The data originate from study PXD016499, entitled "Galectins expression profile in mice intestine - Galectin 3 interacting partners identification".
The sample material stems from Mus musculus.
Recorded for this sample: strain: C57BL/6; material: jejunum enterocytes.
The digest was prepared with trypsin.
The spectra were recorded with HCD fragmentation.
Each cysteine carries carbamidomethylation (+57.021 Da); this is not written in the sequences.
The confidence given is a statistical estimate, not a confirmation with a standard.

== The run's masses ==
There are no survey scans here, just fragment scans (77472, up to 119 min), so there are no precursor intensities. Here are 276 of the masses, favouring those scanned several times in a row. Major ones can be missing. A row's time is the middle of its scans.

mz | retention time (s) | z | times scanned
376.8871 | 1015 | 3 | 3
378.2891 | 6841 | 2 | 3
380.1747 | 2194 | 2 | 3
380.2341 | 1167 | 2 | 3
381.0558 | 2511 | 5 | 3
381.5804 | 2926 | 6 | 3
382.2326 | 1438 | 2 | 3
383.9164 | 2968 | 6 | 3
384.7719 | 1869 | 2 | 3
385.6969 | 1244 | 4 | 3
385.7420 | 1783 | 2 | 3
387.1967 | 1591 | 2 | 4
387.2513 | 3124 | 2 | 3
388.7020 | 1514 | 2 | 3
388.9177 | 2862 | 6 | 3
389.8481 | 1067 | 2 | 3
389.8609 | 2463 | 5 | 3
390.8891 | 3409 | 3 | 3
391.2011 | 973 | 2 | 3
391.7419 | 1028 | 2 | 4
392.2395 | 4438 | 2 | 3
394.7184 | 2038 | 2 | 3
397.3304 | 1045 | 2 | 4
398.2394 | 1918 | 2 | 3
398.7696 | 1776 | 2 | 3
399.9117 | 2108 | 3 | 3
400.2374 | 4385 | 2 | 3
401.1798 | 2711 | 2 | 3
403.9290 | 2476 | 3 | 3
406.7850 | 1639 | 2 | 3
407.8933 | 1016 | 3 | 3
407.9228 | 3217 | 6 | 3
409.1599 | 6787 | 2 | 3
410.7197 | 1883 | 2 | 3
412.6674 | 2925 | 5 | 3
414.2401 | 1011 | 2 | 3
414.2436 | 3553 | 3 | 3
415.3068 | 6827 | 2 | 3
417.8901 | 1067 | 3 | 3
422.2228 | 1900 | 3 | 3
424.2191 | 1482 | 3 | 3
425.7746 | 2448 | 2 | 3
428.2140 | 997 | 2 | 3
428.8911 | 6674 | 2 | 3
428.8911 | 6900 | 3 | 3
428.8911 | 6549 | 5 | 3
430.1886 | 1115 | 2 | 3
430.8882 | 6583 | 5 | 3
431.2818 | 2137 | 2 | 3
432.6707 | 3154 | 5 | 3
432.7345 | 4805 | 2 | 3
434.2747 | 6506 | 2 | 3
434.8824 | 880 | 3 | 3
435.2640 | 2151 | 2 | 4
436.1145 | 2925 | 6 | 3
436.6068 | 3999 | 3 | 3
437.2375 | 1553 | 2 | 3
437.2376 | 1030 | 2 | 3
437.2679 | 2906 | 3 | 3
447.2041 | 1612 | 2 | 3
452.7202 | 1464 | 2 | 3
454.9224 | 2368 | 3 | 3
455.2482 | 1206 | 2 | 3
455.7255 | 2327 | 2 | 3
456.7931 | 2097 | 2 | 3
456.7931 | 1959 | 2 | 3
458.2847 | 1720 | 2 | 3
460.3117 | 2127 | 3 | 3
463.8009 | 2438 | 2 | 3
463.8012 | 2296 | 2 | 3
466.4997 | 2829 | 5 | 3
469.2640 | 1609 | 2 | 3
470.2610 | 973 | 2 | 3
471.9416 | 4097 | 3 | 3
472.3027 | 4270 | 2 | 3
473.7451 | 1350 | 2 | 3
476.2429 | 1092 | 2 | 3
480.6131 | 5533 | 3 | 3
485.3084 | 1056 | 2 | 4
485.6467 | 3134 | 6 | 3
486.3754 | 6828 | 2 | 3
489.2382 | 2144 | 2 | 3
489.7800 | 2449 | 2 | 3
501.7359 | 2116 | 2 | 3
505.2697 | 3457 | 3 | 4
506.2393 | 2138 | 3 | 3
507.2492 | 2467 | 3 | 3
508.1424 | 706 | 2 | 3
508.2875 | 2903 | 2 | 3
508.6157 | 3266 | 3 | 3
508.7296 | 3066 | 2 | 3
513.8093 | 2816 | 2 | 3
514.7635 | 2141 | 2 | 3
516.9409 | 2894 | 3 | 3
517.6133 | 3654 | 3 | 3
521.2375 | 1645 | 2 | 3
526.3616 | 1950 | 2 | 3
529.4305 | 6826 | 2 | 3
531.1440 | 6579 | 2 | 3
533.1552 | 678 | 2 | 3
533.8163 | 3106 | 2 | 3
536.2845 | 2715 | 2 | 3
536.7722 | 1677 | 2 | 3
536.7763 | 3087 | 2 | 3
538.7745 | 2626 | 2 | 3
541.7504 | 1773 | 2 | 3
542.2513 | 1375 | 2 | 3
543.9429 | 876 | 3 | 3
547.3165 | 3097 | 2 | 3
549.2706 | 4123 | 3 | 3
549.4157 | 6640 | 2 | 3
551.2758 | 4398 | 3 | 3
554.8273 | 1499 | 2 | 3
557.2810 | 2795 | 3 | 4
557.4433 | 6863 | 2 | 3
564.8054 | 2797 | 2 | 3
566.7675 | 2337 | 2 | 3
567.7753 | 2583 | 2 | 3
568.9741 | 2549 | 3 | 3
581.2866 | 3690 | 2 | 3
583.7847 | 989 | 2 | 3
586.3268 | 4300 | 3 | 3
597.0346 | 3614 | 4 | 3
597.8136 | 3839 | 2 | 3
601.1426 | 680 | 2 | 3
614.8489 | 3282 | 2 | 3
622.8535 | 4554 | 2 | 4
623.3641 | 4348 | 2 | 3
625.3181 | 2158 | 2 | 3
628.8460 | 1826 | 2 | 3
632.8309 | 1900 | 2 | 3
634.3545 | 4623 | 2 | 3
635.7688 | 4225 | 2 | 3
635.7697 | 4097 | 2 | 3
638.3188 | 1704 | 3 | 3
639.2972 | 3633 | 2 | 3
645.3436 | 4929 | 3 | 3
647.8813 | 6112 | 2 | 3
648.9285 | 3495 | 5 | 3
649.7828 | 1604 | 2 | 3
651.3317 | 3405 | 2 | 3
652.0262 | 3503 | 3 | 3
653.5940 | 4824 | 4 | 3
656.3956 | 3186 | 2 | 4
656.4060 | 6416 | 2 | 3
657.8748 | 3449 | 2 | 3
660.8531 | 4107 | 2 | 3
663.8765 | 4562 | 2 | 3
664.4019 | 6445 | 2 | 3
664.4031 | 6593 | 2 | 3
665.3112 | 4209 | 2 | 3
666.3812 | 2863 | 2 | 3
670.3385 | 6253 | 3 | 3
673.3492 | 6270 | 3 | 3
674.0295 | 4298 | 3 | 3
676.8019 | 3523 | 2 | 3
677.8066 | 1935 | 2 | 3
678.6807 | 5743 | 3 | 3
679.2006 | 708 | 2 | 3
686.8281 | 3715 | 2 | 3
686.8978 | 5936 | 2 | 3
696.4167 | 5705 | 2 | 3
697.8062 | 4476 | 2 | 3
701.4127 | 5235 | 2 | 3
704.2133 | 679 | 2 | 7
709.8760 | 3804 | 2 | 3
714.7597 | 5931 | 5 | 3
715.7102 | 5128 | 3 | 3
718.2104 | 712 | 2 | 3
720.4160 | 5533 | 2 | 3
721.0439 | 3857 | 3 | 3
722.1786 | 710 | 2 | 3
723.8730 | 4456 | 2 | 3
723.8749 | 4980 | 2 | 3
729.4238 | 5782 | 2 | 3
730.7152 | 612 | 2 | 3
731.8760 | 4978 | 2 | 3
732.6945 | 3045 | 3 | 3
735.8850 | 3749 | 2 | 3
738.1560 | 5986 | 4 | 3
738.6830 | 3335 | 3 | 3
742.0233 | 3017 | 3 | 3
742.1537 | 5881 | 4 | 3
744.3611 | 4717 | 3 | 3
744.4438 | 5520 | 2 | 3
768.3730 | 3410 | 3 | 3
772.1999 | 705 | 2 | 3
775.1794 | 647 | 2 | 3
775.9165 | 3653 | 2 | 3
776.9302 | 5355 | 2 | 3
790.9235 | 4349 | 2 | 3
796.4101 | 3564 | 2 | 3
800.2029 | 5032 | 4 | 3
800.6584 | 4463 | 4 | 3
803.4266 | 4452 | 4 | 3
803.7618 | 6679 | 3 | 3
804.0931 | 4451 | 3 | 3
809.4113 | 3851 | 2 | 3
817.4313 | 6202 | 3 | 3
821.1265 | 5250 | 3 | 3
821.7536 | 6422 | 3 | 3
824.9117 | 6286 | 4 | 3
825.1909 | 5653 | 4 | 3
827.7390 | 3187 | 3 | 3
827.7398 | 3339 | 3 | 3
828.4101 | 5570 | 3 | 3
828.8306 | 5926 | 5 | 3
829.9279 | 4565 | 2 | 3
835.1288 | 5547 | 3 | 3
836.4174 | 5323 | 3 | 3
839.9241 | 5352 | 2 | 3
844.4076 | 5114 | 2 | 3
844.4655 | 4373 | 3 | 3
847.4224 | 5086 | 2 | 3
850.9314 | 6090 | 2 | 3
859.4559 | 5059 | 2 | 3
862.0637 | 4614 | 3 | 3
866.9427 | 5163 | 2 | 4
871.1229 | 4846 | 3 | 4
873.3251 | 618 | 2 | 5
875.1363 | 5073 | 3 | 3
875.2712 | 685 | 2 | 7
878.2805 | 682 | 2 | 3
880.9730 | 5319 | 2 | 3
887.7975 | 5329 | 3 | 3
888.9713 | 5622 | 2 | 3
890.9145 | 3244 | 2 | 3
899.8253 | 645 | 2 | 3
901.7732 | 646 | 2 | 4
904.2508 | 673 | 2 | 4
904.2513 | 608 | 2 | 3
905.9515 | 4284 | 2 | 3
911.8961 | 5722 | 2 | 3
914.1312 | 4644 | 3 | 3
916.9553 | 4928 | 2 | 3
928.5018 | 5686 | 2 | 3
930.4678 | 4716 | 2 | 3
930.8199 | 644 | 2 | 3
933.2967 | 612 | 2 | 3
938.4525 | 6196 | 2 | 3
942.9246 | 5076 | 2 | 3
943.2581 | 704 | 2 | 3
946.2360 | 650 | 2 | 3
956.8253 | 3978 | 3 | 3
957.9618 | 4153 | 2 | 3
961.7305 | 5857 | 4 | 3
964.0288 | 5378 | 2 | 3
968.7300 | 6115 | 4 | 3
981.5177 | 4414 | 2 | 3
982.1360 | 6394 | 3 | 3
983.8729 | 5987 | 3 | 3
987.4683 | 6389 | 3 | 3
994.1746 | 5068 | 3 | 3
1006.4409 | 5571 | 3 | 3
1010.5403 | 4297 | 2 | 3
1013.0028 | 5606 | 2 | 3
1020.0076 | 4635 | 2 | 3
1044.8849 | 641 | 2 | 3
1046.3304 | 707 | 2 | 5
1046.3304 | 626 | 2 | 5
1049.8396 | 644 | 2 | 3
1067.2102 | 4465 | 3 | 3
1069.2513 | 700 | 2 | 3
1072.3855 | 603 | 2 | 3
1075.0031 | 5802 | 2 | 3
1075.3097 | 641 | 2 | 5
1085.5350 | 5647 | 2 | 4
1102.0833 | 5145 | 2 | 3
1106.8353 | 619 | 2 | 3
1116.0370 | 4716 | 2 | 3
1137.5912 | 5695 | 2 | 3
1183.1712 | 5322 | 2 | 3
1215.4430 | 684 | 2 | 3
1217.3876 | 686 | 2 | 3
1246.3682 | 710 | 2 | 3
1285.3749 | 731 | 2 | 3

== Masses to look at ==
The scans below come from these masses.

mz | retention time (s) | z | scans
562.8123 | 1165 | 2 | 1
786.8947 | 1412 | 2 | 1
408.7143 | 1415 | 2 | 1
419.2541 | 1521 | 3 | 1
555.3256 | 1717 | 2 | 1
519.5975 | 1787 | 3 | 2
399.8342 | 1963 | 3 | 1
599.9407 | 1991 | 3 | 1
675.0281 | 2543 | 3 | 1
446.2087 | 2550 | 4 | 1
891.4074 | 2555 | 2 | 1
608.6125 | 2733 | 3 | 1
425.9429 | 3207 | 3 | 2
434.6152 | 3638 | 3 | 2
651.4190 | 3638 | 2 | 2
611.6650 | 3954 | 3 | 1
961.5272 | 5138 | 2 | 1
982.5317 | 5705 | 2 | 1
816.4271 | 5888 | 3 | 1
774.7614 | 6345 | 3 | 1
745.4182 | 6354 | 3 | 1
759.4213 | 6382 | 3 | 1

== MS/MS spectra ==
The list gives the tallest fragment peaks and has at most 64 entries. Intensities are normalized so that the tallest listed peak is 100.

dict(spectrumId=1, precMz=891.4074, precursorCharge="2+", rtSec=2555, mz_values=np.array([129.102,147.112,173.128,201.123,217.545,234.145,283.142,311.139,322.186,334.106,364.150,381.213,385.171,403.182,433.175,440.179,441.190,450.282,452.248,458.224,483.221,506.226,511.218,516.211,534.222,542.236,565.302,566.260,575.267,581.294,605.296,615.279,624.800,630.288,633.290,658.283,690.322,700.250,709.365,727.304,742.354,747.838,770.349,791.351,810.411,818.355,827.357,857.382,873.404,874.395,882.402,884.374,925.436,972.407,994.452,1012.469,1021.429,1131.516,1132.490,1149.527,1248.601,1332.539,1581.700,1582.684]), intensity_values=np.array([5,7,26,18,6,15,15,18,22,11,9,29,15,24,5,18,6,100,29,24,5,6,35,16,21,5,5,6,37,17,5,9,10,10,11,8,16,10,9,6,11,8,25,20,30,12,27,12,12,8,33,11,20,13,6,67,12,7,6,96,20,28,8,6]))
Proposed peptides: {"SLSDMVHSDTSGDFRK": 0.99}
Assigned peaks: 147.112 [y1 +K], 450.282 [y3 +FR], 709.365 [y6 +SGD], 810.411 [y7 +T], 925.436 [y8 +D], 1012.469 [y9 +S], 1149.527 [y10 +H], 575.267 [y10^2], 1248.601 [y11 +V], 624.800 [y11^2], 690.322 [y12^2 +M], 747.838 [y13^2 +D], 1581.700 [y14 +S], 791.351 [y14^2], 201.123 [b2 +SL], 403.182 [b4 +SD], 534.222 [b5 +M], 633.290 [b6 +V], 770.349 [b7 +H], 857.382 [b8 +S], 972.407 [b9 +D], 1332.539 [b13], 818.355 [b15^2 +FR], 129.102 [y1-H2O], 994.452 [y9-H2O], 1131.516 [y10-H2O], 566.260 [y10-H2O^2], 385.171 [b4-H2O], 516.211 [b5-H2O], 615.279 [b6-H2O], 173.128 [a2], 506.226 [a5], 605.296 [a6], 742.354 [a7], 882.402 [p-H2O^2], 334.106 [internal-SDM], 433.175 [internal-SDMV]

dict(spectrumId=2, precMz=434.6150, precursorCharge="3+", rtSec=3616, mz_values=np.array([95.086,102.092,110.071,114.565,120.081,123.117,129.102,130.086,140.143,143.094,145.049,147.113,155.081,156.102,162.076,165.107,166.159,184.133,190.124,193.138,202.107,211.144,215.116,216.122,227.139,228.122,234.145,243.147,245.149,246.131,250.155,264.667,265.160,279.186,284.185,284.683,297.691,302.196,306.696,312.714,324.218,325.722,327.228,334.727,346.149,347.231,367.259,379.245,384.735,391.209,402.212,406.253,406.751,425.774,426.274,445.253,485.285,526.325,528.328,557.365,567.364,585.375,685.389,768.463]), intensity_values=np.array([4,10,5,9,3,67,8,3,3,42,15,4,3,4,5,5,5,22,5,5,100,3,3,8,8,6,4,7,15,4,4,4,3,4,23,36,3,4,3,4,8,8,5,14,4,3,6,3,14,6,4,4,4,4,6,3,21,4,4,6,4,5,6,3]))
Proposed peptides: {"(+26)-AGVHIKLPLLSK": 0.30, "none of these": 0.70}
Assigned peaks: 147.113 [y1 +K], 234.145 [y2 +S], 347.231 [y3 +L], 557.365 [y5 +PL], 279.186 [y5^2], 155.081 [b2 +(+26)-AG], 391.209 [b4 +VH], 129.102 [y1-H2O], 130.086 [y1-NH3], 110.071 [imm. H]

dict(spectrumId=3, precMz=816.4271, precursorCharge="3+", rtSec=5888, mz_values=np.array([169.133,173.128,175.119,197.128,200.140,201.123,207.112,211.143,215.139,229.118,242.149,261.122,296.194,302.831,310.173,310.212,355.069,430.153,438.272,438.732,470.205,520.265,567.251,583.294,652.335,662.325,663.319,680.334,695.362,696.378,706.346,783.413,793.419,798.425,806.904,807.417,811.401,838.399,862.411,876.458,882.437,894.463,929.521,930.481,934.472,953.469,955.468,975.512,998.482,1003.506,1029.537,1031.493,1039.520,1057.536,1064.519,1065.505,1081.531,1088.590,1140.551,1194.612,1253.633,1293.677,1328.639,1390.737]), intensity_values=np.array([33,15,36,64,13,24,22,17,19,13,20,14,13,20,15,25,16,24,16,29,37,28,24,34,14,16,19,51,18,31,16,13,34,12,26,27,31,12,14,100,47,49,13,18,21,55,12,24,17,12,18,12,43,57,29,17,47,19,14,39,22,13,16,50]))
Proposed peptides: {"HDGTVGLLTYPVLQAADILCYK": 0.99}
Assigned peaks: 310.173 [y2 +YK], 470.205 [y3 +C], 583.294 [y4 +L], 696.378 [y5 +I], 811.401 [y6 +D], 882.437 [y7 +A], 953.469 [y8 +A], 1081.531 [y9 +Q], 1194.612 [y10 +L], 1293.677 [y11 +V], 1390.737 [y12 +P], 567.251 [b6], 680.334 [b7 +L], 793.419 [b8 +L], 894.463 [b9 +T], 1057.536 [b10 +Y], 1253.633 [b12 +PV], 783.413 [b15^2 +LQA], 876.458 [b17^2 +AD], 1064.519 [y9-NH3], 662.325 [b7-H2O], 438.732 [b9-H2O^2], 1039.520 [b10-H2O], 520.265 [b10-H2O^2], 652.335 [a7], 1029.537 [a10], 169.133 [internal-PV-CO], 173.128 [internal-TV-CO], 197.128 [internal-PV], 201.123 [internal-TV], 215.139 [internal-LT], 229.118 [internal-DI], 242.149 [internal-LQ], 261.122 [internal-YP], 310.212 [internal-PVL], 438.272 [internal-PVLQ]

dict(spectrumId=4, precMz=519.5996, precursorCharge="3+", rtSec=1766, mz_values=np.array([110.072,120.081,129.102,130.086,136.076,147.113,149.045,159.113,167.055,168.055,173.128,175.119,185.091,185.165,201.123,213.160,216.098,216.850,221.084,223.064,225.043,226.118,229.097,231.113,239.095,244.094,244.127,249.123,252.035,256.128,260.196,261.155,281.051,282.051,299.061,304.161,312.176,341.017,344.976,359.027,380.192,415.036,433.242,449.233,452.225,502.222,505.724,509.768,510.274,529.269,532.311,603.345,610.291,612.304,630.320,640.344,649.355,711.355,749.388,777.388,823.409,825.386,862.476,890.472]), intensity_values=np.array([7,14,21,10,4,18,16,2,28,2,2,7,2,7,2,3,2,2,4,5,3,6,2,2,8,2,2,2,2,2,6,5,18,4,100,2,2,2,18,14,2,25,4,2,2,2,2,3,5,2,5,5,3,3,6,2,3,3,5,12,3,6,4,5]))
Proposed peptides: {"SVHQLGSNMAVSQAK": 0.90}
Assigned peaks: 147.113 [y1 +K], 433.242 [y4 +SQA], 532.311 [y5 +V], 603.345 [y6 +A], 452.225 [b4], 823.409 [b8], 129.102 [y1-H2O], 130.086 [y1-NH3], 201.123 [y2-NH3], 159.113 [a2], 110.072 [imm. H]
Further peaks fit a co-eluting peptide: RETAATFLK/2 at m/z 518.79, with 260.196 [y2], 529.269 [b5], 630.320 [b6], 777.388 [b7], 890.472 [b8]

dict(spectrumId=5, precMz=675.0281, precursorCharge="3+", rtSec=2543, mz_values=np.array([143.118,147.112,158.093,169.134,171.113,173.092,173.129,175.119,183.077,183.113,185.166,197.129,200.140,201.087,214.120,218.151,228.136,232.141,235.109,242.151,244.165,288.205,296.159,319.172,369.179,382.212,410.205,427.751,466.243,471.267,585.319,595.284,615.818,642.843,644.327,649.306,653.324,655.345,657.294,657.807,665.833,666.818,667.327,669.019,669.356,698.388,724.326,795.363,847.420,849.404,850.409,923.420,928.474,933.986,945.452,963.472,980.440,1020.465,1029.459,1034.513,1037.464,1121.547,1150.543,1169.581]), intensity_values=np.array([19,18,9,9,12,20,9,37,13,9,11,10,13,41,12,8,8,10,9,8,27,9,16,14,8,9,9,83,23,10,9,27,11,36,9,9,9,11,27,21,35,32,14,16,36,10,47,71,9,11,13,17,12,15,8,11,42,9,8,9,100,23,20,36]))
Proposed peptides: {"RPSILPESSSDLRNPAAGR": 0.90}
Assigned peaks: 175.119 [y1 +R], 232.141 [y2 +G], 471.267 [y5 +PAA], 427.751 [y8^2 +LRN], 615.818 [y12^2], 933.986 [y18^2], 1169.581 [b11], 158.093 [y1-NH3], 669.019 [p-H2O^3], 669.356 [p-NH3^3]
Further peaks fit a co-eluting peptide: EALGGQAEEFSGR/2 at m/z 675.82, with 201.087 [b2], 319.172 [y3], 466.243 [y4], 595.284 [y5], 724.326 [y6], 795.363 [y7], 923.420 [y8], 980.440 [y9], 1037.464 [y10], 1150.543 [y11]

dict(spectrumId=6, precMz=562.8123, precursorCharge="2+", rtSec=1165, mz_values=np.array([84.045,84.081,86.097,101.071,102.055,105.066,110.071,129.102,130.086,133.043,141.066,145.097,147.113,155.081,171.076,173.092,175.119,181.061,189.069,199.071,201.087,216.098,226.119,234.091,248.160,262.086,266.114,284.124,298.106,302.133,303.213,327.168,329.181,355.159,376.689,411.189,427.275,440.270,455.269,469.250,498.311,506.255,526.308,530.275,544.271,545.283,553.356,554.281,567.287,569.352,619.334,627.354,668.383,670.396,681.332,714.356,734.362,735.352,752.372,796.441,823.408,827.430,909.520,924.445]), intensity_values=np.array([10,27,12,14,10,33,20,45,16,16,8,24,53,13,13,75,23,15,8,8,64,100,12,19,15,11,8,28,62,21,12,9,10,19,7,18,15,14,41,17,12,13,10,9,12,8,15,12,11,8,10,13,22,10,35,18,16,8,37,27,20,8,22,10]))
Proposed peptides: {"SQLQDLHRK": 0.99}
Assigned peaks: 147.113 [y1 +K], 303.213 [y2 +R], 440.270 [y3 +H], 553.356 [y4 +L], 668.383 [y5 +D], 796.441 [y6 +Q], 909.520 [y7 +L], 455.269 [y7^2], 216.098 [b2 +SQ], 329.181 [b3 +L], 129.102 [y1-H2O], 130.086 [y1-NH3], 199.071 [b2-NH3], 84.045 [imm. Q-NH3], 84.081 [imm. K-NH3], 86.097 [imm. L/I], 101.071 [imm. Q], 110.071 [imm. H]

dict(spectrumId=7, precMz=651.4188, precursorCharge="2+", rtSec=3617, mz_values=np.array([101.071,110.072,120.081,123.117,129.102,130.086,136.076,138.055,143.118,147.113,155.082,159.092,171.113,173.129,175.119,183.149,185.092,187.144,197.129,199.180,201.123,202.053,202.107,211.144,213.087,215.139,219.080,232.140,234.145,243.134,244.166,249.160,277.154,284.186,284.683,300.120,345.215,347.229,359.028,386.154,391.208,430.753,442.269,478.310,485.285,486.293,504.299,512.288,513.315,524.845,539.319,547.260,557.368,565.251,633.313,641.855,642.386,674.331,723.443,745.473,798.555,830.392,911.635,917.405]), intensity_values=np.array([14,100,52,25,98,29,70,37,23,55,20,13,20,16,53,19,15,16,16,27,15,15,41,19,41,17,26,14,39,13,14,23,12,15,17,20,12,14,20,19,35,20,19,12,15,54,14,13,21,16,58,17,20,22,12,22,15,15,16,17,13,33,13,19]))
Proposed peptides: {"(+26)-AGVHIKLPLLSK": 0.65, "none of these": 0.35}
Assigned peaks: 147.113 [y1 +K], 234.145 [y2 +S], 347.229 [y3 +L], 557.368 [y5 +PL], 798.555 [y7 +KL], 911.635 [y8 +I], 524.845 [y9^2 +H], 155.082 [b2 +(+26)-AG], 391.208 [b4 +VH], 504.299 [b5 +I], 745.473 [b7 +KL], 478.310 [b9^2 +PL], 129.102 [y1-H2O], 130.086 [y1-NH3], 110.072 [imm. H]

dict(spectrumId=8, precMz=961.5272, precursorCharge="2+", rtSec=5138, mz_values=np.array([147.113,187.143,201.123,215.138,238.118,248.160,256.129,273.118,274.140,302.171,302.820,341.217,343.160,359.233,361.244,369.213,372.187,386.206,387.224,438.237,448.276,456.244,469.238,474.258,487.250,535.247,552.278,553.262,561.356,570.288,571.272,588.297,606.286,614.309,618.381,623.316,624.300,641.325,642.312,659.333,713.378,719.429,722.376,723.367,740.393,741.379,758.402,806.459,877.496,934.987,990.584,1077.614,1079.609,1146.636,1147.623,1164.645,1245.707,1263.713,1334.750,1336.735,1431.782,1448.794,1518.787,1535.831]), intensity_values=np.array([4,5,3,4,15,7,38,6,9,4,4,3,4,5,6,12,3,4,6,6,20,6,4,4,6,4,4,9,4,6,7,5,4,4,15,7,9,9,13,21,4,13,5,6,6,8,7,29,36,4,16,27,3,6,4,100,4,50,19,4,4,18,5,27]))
Proposed peptides: {"ATTLSNAVSSLASTGLSLTK": 0.99}
Assigned peaks: 147.113 [y1 +K], 248.160 [y2 +T], 361.244 [y3 +L], 448.276 [y4 +S], 561.356 [y5 +L], 618.381 [y6 +G], 719.429 [y7 +T], 806.459 [y8 +S], 877.496 [y9 +A], 990.584 [y10 +L], 1077.614 [y11 +S], 1164.645 [y12 +S], 1263.713 [y13 +V], 1334.750 [y14 +A], 1448.794 [y15 +N], 1535.831 [y16 +S], 274.140 [b3 +ATT], 387.224 [b4 +L], 474.258 [b5 +S], 588.297 [b6 +N], 659.333 [b7 +A], 758.402 [b8 +V], 1146.636 [y12-H2O], 1147.623 [y12-NH3], 1245.707 [y13-H2O], 1518.787 [y16-NH3], 256.129 [b3-H2O], 369.213 [b4-H2O], 456.244 [b5-H2O], 570.288 [b6-H2O], 571.272 [b6-NH3], 641.325 [b7-H2O], 642.312 [b7-NH3], 740.393 [b8-H2O], 741.379 [b8-NH3], 187.143 [internal-TL-CO], 201.123 [internal-LS], 215.138 [internal-TL], 273.118 [internal-SNA], 302.171 [internal-TLS], 372.187 [internal-SNAV], 386.206 [internal-LSNA]

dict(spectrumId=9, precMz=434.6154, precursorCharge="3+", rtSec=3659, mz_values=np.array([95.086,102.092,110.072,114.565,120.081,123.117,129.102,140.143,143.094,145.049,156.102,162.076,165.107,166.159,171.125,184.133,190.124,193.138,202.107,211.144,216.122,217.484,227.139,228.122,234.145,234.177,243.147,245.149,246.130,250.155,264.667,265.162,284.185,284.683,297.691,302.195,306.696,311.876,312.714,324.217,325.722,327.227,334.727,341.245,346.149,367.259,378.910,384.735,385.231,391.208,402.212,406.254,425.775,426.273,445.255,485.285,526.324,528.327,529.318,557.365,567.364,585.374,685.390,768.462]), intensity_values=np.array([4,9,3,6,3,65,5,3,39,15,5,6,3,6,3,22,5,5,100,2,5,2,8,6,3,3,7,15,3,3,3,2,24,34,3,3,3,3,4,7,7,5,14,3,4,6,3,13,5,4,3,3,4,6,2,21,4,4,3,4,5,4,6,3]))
Proposed peptides: no confident match

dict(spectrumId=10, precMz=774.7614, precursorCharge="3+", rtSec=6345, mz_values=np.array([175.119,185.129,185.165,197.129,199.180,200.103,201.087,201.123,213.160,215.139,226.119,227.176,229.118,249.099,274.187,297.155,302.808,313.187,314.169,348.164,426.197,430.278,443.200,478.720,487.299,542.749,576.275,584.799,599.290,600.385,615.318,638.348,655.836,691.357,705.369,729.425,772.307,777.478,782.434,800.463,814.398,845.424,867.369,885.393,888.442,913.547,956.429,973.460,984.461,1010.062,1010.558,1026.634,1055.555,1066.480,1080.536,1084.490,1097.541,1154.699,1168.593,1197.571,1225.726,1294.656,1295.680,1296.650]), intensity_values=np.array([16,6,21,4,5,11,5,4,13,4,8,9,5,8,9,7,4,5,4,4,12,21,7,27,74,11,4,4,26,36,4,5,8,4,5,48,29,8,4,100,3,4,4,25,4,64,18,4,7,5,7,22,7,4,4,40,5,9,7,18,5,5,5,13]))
Proposed peptides: {"VIPGAAEGSSDLAQLLAELGGVVR": 0.99}
Assigned peaks: 175.119 [y1 +R], 274.187 [y2 +V], 430.278 [y4 +GV], 487.299 [y5 +G], 600.385 [y6 +L], 729.425 [y7 +E], 800.463 [y8 +A], 913.547 [y9 +L], 1026.634 [y10 +L], 1154.699 [y11 +Q], 1225.726 [y12 +A], 1055.555 [y22^2], 213.160 [b2 +VI], 638.348 [b7], 984.461 [b11], 1097.541 [b12 +L], 1168.593 [b13 +A], 1296.650 [b14 +Q], 185.165 [a2], 185.129 [internal-LA], 199.180 [internal-LL-CO], 200.103 [internal-AQ], 201.087 [internal-AE], 201.123 [internal-DL-CO], 226.119 [internal-PGA], 227.176 [internal-LL], 229.118 [internal-DL], 297.155 [internal-PGAA], 313.187 [internal-LAQ], 314.169 [internal-LAE], 426.197 [internal-PGAAE]

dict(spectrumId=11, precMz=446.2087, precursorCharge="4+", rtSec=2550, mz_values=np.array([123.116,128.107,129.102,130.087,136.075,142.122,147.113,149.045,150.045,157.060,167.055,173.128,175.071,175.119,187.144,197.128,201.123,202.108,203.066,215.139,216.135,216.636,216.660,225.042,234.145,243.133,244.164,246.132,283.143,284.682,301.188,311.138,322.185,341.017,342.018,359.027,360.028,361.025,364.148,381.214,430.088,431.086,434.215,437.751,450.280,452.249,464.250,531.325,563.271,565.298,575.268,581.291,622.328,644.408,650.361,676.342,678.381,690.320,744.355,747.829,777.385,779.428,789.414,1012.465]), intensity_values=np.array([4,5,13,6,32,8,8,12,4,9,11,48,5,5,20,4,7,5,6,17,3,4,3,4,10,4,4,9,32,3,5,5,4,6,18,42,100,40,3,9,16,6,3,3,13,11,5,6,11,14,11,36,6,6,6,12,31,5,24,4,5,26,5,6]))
The same neutral mass as scan 1, at another charge and at about the same time. Shared peaks include scan 1's b2, y1, y3, y9, y10^2, y12^2 and y13^2.
Proposed peptides: {"SLSDMVHSDTSGDFRK": 0.90}
Assigned peaks: 147.113 [y1 +K], 450.280 [y3 +FR], 622.328 [y5 +GD], 1012.465 [y9], 575.268 [y10^2 +H], 690.320 [y12^2 +MV], 747.829 [y13^2 +D], 201.123 [b2 +SL], 129.102 [y1-H2O], 130.087 [y1-NH3], 173.128 [a2]
Further peaks fit a co-eluting peptide: FYEAFSK/2 at m/z 446.22, with 234.145 [y2], 311.138 [b2], 381.214 [y3], 452.249 [y4], 581.291 [y5], 744.355 [y6]

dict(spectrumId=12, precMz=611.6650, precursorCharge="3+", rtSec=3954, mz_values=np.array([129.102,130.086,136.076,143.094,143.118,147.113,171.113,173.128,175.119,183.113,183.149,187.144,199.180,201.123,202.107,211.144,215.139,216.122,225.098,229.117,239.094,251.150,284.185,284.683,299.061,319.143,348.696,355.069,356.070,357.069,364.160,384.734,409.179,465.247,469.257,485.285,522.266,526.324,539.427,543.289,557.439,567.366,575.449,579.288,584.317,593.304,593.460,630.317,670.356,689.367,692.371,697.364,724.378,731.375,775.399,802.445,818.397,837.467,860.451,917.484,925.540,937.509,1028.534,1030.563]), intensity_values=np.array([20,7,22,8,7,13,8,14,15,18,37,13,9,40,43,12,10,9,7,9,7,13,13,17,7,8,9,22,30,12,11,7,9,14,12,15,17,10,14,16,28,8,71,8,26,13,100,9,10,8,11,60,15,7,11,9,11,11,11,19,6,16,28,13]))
Proposed peptides: {"LGIN(deam)GVHLPLSTSPNQGK": 0.85, "none of these": 0.15}
Assigned peaks: 147.113 [y1 +K], 543.289 [y5], 630.317 [y6 +S], 731.375 [y7 +T], 818.397 [y8 +S], 1028.534 [y10 +PL], 775.399 [y15^2], 860.451 [y17^2 +GI], 171.113 [b2 +LG], 692.371 [b7], 129.102 [y1-H2O], 130.086 [y1-NH3], 143.118 [a2]

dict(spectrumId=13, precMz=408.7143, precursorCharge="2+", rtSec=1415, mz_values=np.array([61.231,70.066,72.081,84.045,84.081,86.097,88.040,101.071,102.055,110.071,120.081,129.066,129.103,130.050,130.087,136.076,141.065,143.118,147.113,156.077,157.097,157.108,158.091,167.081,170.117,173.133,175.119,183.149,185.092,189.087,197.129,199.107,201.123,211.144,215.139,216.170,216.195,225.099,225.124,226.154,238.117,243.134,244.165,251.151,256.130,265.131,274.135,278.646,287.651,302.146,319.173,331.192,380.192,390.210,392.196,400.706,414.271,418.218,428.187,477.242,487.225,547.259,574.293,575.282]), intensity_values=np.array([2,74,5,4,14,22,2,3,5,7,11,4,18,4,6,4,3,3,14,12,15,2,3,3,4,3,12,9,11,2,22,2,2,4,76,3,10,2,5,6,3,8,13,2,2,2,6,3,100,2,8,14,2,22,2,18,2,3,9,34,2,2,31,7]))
Proposed peptides: {"ELPSAGSR": 0.99}
Assigned peaks: 175.119 [y1 +R], 319.173 [y3 +GS], 390.210 [y4 +A], 477.242 [y5 +S], 574.293 [y6 +P], 287.651 [y6^2], 243.134 [b2 +EL], 157.108 [y1-H2O], 158.091 [y1-NH3], 302.146 [y3-NH3], 278.646 [y6-H2O^2], 225.124 [b2-H2O], 102.055 [a1], 215.139 [a2], 101.071 [internal-AG-CO], 129.066 [internal-AG], 157.097 [internal-PS-CO], 167.081 [internal-PS-H2O], 183.149 [internal-LP-CO], 185.092 [internal-PS], 211.144 [internal-LP], 238.117 [internal-PSA-H2O], 256.130 [internal-PSA], 70.066 [imm. P], 84.045 [imm. E-H2O], 86.097 [imm. L/I]

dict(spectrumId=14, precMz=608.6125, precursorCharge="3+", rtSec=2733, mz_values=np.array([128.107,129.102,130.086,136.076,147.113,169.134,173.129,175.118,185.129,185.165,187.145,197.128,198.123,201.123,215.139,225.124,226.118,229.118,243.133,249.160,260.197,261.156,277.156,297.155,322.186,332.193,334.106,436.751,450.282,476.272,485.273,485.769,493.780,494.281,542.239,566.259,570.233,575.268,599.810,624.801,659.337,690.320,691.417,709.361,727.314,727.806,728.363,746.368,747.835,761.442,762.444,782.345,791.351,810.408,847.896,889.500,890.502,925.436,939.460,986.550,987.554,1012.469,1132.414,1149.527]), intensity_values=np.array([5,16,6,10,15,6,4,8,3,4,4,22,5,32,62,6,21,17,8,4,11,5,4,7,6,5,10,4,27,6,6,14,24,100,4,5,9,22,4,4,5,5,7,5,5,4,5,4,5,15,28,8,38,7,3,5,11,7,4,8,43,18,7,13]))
Against scan 11, the neutral mass is about 42.01 Da heavier. Recurring here: that scan's y1, y3, y9, y10^2, y12^2 and y13^2. Moved by the same mass: scan 11's b2 to 243.133.
Proposed peptides: {"(ac)-SLSDMVHSDTSGDFRK": 0.85, "none of these": 0.15}
Assigned peaks: 147.113 [y1 +K], 450.282 [y3 +FR], 709.361 [y6 +SGD], 810.408 [y7 +T], 925.436 [y8 +D], 1012.469 [y9 +S], 1149.527 [y10 +H], 575.268 [y10^2], 624.801 [y11^2 +V], 690.320 [y12^2 +M], 747.835 [y13^2 +D], 791.351 [y14^2 +S], 847.896 [y15^2 +L], 243.133 [b2 +(ac)-SL], 129.102 [y1-H2O], 130.086 [y1-NH3], 566.259 [y10-H2O^2], 782.345 [y14-H2O^2], 225.124 [b2-H2O], 215.139 [a2], 334.106 [internal-SDM]

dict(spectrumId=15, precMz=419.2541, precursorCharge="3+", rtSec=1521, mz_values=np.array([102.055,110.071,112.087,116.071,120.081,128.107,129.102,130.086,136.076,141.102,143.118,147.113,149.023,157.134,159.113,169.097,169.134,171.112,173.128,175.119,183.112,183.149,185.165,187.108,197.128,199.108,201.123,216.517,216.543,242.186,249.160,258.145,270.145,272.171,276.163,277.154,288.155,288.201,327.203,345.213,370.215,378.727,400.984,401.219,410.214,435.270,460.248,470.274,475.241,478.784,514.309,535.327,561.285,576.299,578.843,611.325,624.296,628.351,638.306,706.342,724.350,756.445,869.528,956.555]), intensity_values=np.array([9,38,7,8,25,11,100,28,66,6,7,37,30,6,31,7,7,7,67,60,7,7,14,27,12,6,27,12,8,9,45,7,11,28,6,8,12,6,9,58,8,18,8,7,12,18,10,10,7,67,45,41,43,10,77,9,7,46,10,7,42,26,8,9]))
Proposed peptides: {"VSLSLKNPNKR": 0.99}
Assigned peaks: 175.119 [y1 +R], 514.309 [y4 +PNK], 628.351 [y5 +N], 756.445 [y6 +K], 378.727 [y6^2], 869.528 [y7 +L], 435.270 [y7^2], 956.555 [y8 +S], 478.784 [y8^2], 535.327 [y9^2 +L], 578.843 [y10^2 +S], 187.108 [b2 +VS], 611.325 [y5-NH3], 370.215 [y6-NH3^2], 470.274 [y8-NH3^2], 169.097 [b2-H2O], 159.113 [a2], 270.145 [internal-SLS-H2O], 288.155 [internal-SLS], 112.087 [imm. R-NH3]

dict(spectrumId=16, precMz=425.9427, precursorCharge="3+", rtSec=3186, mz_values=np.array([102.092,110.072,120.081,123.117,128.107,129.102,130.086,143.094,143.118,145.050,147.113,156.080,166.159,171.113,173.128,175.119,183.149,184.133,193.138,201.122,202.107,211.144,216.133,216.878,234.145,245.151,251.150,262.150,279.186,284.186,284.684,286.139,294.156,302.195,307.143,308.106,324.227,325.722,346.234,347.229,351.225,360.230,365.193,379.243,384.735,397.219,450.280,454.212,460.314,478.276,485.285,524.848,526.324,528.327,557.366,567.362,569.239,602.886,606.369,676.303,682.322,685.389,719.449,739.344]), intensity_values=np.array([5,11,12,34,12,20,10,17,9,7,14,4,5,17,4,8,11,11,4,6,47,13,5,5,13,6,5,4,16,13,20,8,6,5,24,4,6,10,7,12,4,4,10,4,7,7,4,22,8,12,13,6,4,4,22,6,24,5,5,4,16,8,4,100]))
Proposed peptides: {"AGVHIKLPLLSK": 0.99}
Assigned peaks: 147.113 [y1 +K], 234.145 [y2 +S], 347.229 [y3 +L], 460.314 [y4 +L], 557.366 [y5 +P], 279.186 [y5^2], 524.848 [y9^2], 602.886 [y11^2 +GV], 365.193 [b4], 478.276 [b5 +I], 606.369 [b6 +K], 719.449 [b7 +L], 360.230 [b7^2], 129.102 [y1-H2O], 130.086 [y1-NH3], 216.133 [y2-H2O], 351.225 [b7-H2O^2], 450.280 [a5], 294.156 [internal-GVH], 324.227 [internal-LPL], 379.243 [internal-HIK], 110.072 [imm. H]
Further peaks fit a co-eluting peptide: IGLDFCK/2 at m/z 426.72, with 171.113 [b2], 307.143 [y2], 454.212 [y3], 569.239 [y4], 682.322 [y5], 739.344 [y6]

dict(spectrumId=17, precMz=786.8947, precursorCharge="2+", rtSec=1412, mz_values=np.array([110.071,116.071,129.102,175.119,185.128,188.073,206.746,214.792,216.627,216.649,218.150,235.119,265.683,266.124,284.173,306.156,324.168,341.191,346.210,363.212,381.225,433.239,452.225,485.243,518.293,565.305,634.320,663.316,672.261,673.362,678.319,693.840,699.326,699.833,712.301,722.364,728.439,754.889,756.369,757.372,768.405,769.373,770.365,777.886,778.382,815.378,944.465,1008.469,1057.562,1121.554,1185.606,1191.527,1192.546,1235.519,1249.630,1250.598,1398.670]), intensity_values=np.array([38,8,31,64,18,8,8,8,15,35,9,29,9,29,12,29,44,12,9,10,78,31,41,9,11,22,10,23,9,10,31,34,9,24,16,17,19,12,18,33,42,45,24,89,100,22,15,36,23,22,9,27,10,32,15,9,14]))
Proposed peptides: {"SVHQLGSNM(ox)AVSQAK": 0.99}
Assigned peaks: 218.150 [y2 +AK], 346.210 [y3 +Q], 433.239 [y4 +S], 1008.469 [y10], 1121.554 [y11 +L], 1249.630 [y12 +Q], 693.840 [y13^2 +H], 324.168 [b3 +SVH], 452.225 [b4 +Q], 565.305 [b5 +L], 678.319 [b13^2], 129.102 [y1-H2O], 1057.562 [y11-CH4SO], 306.156 [b3-H2O], 754.889 [p-CH4SO^2], 777.886 [p-H2O^2], 778.382 [p-NH3^2], 110.071 [imm. H]

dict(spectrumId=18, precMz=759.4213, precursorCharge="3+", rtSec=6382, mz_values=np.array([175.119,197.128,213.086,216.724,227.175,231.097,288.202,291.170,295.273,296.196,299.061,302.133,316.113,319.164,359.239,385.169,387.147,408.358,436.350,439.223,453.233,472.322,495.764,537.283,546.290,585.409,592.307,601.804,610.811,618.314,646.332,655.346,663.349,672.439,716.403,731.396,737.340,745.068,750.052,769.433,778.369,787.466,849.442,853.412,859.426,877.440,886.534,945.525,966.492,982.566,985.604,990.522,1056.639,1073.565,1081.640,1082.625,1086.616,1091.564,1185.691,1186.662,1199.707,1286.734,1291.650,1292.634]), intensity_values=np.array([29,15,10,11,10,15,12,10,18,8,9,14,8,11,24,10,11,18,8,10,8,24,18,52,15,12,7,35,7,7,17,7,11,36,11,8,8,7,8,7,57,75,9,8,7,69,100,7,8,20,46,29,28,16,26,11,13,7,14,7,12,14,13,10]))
Proposed peptides: {"(ac)-VHAELADVLTEAVVDSILAIR": 0.40, "none of these": 0.60}
Assigned peaks: 175.119 [y1 +R], 288.202 [y2 +I], 359.239 [y3 +A], 472.322 [y4 +L], 585.409 [y5 +I], 672.439 [y6 +S], 787.466 [y7 +D], 886.534 [y8 +V], 985.604 [y9 +V], 1056.639 [y10 +A], 1185.691 [y11 +E], 1286.734 [y12 +T], 592.307 [b5], 663.349 [b6 +A], 778.369 [b7 +D], 877.440 [b8 +V], 439.223 [b8^2], 990.522 [b9 +L], 495.764 [b9^2], 1091.564 [b10 +T], 546.290 [b10^2], 610.811 [b11^2 +E], 1291.650 [b12 +A], 646.332 [b12^2], 859.426 [b8-H2O], 1073.565 [b10-H2O], 537.283 [b10-H2O^2], 601.804 [b11-H2O^2], 849.442 [a8], 213.086 [internal-TE-H2O], 227.175 [internal-IL], 231.097 [internal-TE], 302.133 [internal-TEA]

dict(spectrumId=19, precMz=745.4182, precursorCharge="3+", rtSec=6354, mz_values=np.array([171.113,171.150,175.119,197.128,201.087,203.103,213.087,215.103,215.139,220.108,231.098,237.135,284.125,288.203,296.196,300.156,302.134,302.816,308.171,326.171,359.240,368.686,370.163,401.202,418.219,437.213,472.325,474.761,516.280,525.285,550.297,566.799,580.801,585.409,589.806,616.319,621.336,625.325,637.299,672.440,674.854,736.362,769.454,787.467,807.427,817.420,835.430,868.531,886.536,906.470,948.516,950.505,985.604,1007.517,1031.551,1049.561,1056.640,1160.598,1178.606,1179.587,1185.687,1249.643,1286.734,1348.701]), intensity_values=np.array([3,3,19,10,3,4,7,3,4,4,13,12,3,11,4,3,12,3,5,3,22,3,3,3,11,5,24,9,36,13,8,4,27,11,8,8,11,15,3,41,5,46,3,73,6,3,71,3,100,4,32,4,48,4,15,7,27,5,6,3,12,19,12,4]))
Proposed peptides: {"VHAELADVLTEAVVDSILAIR": 0.99}
Assigned peaks: 175.119 [y1 +R], 288.203 [y2 +I], 359.240 [y3 +A], 472.325 [y4 +L], 585.409 [y5 +I], 672.440 [y6 +S], 787.467 [y7 +D], 886.536 [y8 +V], 985.604 [y9 +V], 1056.640 [y10 +A], 1185.687 [y11 +E], 1286.734 [y12 +T], 237.135 [b2 +VH], 308.171 [b3 +A], 437.213 [b4 +E], 550.297 [b5 +L], 621.336 [b6 +A], 736.362 [b7 +D], 368.686 [b7^2], 835.430 [b8 +V], 418.219 [b8^2], 948.516 [b9 +L], 474.761 [b9^2], 1049.561 [b10 +T], 525.285 [b10^2], 1178.606 [b11 +E], 589.806 [b11^2], 1249.643 [b12 +A], 625.325 [b12^2], 1348.701 [b13 +V], 674.854 [b13^2], 769.454 [y7-H2O], 868.531 [y8-H2O], 817.420 [b8-H2O], 1031.551 [b10-H2O], 516.280 [b10-H2O^2], 1160.598 [b11-H2O], 580.801 [b11-H2O^2], 616.319 [b12-H2O^2], 171.113 [internal-AV], 197.128 [internal-LT-H2O], 201.087 [internal-AE], 203.103 [internal-TE-CO], 213.087 [internal-TE-H2O], 215.103 [internal-DV], 215.139 [internal-LT], 231.098 [internal-TE], 284.125 [internal-TEA-H2O], 300.156 [internal-LAD], 302.134 [internal-TEA], 401.202 [internal-TEAV]

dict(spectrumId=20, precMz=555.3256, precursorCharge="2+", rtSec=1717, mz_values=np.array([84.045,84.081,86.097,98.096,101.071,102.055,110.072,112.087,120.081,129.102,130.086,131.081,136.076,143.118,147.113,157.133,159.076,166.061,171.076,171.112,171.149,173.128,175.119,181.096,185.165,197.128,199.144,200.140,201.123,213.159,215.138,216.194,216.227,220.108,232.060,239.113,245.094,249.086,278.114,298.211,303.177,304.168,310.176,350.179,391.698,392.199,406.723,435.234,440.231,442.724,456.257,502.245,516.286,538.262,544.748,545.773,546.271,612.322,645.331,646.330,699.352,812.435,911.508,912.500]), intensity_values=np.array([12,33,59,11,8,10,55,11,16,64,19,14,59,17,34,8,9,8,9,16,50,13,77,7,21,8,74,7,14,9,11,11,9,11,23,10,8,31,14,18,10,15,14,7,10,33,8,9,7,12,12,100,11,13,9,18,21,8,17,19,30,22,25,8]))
Proposed peptides: {"VVVLSSVHNR": 0.99}
Assigned peaks: 175.119 [y1 +R], 612.322 [y5], 699.352 [y6 +S], 350.179 [y6^2], 812.435 [y7 +L], 406.723 [y7^2], 911.508 [y8 +V], 456.257 [y8^2], 199.144 [b2 +VV], 298.211 [b3 +V], 171.149 [a2], 86.097 [imm. L/I], 110.072 [imm. H], 112.087 [imm. R-NH3]

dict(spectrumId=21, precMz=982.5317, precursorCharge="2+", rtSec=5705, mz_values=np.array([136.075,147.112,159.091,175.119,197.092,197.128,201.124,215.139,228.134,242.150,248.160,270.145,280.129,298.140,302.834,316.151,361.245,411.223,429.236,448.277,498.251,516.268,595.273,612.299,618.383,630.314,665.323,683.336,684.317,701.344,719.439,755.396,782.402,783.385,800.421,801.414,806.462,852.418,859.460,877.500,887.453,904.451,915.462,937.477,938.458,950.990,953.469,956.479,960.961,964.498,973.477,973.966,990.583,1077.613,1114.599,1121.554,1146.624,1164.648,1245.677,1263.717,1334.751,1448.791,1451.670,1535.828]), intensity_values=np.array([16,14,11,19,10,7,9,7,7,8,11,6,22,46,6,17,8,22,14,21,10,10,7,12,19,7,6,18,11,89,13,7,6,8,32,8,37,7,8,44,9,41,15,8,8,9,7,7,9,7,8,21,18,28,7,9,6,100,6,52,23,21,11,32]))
Proposed peptides: {"(ac)-ATTLSNAVSSLASTGLSLTK": 0.45, "none of these": 0.55}
Assigned peaks: 147.112 [y1 +K], 248.160 [y2 +T], 361.245 [y3 +L], 448.277 [y4 +S], 618.383 [y6 +GL], 806.462 [y8 +ST], 877.500 [y9 +A], 990.583 [y10 +L], 1077.613 [y11 +S], 1164.648 [y12 +S], 1263.717 [y13 +V], 1334.751 [y14 +A], 1448.791 [y15 +N], 1535.828 [y16 +S], 316.151 [b3 +(ac)-ATT], 429.236 [b4 +L], 516.268 [b5 +S], 630.314 [b6 +N], 701.344 [b7 +A], 800.421 [b8 +V], 887.453 [b9 +S], 197.092 [b2-H2O], 298.140 [b3-H2O], 411.223 [b4-H2O], 498.251 [b5-H2O], 612.299 [b6-H2O], 683.336 [b7-H2O], 684.317 [b7-NH3], 782.402 [b8-H2O], 783.385 [b8-NH3], 956.479 [b10-H2O], 197.128 [internal-TL-H2O], 201.124 [internal-LS], 215.139 [internal-TL]

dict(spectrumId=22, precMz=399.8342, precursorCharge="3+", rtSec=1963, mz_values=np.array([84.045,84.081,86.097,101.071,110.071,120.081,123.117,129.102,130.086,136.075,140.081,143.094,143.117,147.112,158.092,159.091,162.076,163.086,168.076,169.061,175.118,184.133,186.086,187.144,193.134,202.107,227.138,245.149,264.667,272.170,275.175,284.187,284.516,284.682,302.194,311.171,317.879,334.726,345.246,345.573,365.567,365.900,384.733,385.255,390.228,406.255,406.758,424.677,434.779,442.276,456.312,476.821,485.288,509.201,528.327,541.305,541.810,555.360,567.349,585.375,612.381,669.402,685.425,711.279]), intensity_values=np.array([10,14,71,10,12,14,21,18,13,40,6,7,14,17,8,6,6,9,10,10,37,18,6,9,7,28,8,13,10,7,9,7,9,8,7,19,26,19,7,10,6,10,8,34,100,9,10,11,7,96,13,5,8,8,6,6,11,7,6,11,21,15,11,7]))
Proposed peptides: {"YWHDNCFR": 0.90}
Assigned peaks: 175.118 [y1 +R], 711.279 [y5], 424.677 [y6^2 +H], 158.092 [y1-NH3], 509.201 [y7-NH3^2], 110.071 [imm. H], 120.081 [imm. F], 136.075 [imm. Y], 159.091 [imm. W]
Further peaks fit a co-eluting peptide: QGGLGPIR/2 at m/z 399.23, with 186.086 [b2], 385.255 [y3], 442.276 [y4], 555.360 [y5], 612.381 [y6], 669.402 [y7]

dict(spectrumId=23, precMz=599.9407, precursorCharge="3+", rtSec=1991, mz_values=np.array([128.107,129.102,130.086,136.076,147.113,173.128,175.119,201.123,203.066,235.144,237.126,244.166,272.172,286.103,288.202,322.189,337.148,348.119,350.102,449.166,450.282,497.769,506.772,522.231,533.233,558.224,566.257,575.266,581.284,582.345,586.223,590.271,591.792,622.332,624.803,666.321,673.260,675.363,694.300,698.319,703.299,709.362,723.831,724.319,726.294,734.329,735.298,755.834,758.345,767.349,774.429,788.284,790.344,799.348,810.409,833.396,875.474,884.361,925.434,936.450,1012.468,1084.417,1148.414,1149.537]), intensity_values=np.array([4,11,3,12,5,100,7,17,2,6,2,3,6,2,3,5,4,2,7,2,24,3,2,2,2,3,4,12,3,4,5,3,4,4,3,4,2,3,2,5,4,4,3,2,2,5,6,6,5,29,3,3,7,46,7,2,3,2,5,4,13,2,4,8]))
Compared with scan 11, the neutral mass is about 15.99 Da heavier. The peaks in common include that scan's b2, y1, y3, y5, y9 and y10^2. Moved by the same mass, divided by the ion's charge: scan 11's y12^2 to 698.319, y13^2 to 755.834.
Proposed peptides: {"SLSDM(ox)VHSDTSGDFRK": 0.99}
Assigned peaks: 147.113 [y1 +K], 450.282 [y3 +FR], 622.332 [y5 +GD], 709.362 [y6 +S], 810.409 [y7 +T], 925.434 [y8 +D], 1012.468 [y9 +S], 1149.537 [y10 +H], 575.266 [y10^2], 624.803 [y11^2 +V], 698.319 [y12^2 +M(ox)], 755.834 [y13^2 +D], 799.348 [y14^2 +S], 533.233 [y14^3], 201.123 [b2 +SL], 129.102 [y1-H2O], 130.086 [y1-NH3], 566.257 [y10-H2O^2], 666.321 [y12-CH4SO^2], 723.831 [y13-CH4SO^2], 767.349 [y14-CH4SO^2], 790.344 [y14-H2O^2], 173.128 [a2], 203.066 [internal-SD], 350.102 [internal-SDM(ox)], 449.166 [internal-SDM(ox)V]

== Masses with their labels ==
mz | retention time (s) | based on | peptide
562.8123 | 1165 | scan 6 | SQLQDLHRK
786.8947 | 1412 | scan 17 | SVHQLGSNM(ox)AVSQAK
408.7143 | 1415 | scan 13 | ELPSAGSR
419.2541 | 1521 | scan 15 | VSLSLKNPNKR
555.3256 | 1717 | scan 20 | VVVLSSVHNR
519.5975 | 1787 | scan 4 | SVHQLGSNMAVSQAK
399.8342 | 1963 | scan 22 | YWHDNCFR
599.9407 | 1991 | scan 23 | SLSDM(ox)VHSDTSGDFRK
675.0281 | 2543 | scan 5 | RPSILPESSSDLRNPAAGR
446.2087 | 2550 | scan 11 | SLSDMVHSDTSGDFRK
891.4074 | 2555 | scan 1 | SLSDMVHSDTSGDFRK
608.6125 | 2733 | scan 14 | (ac)-SLSDMVHSDTSGDFRK
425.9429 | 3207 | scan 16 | AGVHIKLPLLSK
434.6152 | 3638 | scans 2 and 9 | (+26)-AGVHIKLPLLSK (only a guess)
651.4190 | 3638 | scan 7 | (+26)-AGVHIKLPLLSK (uncertain)
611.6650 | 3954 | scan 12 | LGIN(deam)GVHLPLSTSPNQGK
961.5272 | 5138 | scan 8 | ATTLSNAVSSLASTGLSLTK
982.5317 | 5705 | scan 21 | (ac)-ATTLSNAVSSLASTGLSLTK (only a guess)
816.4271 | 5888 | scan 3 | HDGTVGLLTYPVLQAADILCYK
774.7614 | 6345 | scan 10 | VIPGAAEGSSDLAQLLAELGGVVR
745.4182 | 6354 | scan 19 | VHAELADVLTEAVVDSILAIR
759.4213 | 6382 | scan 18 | (ac)-VHAELADVLTEAVVDSILAIR (only a guess)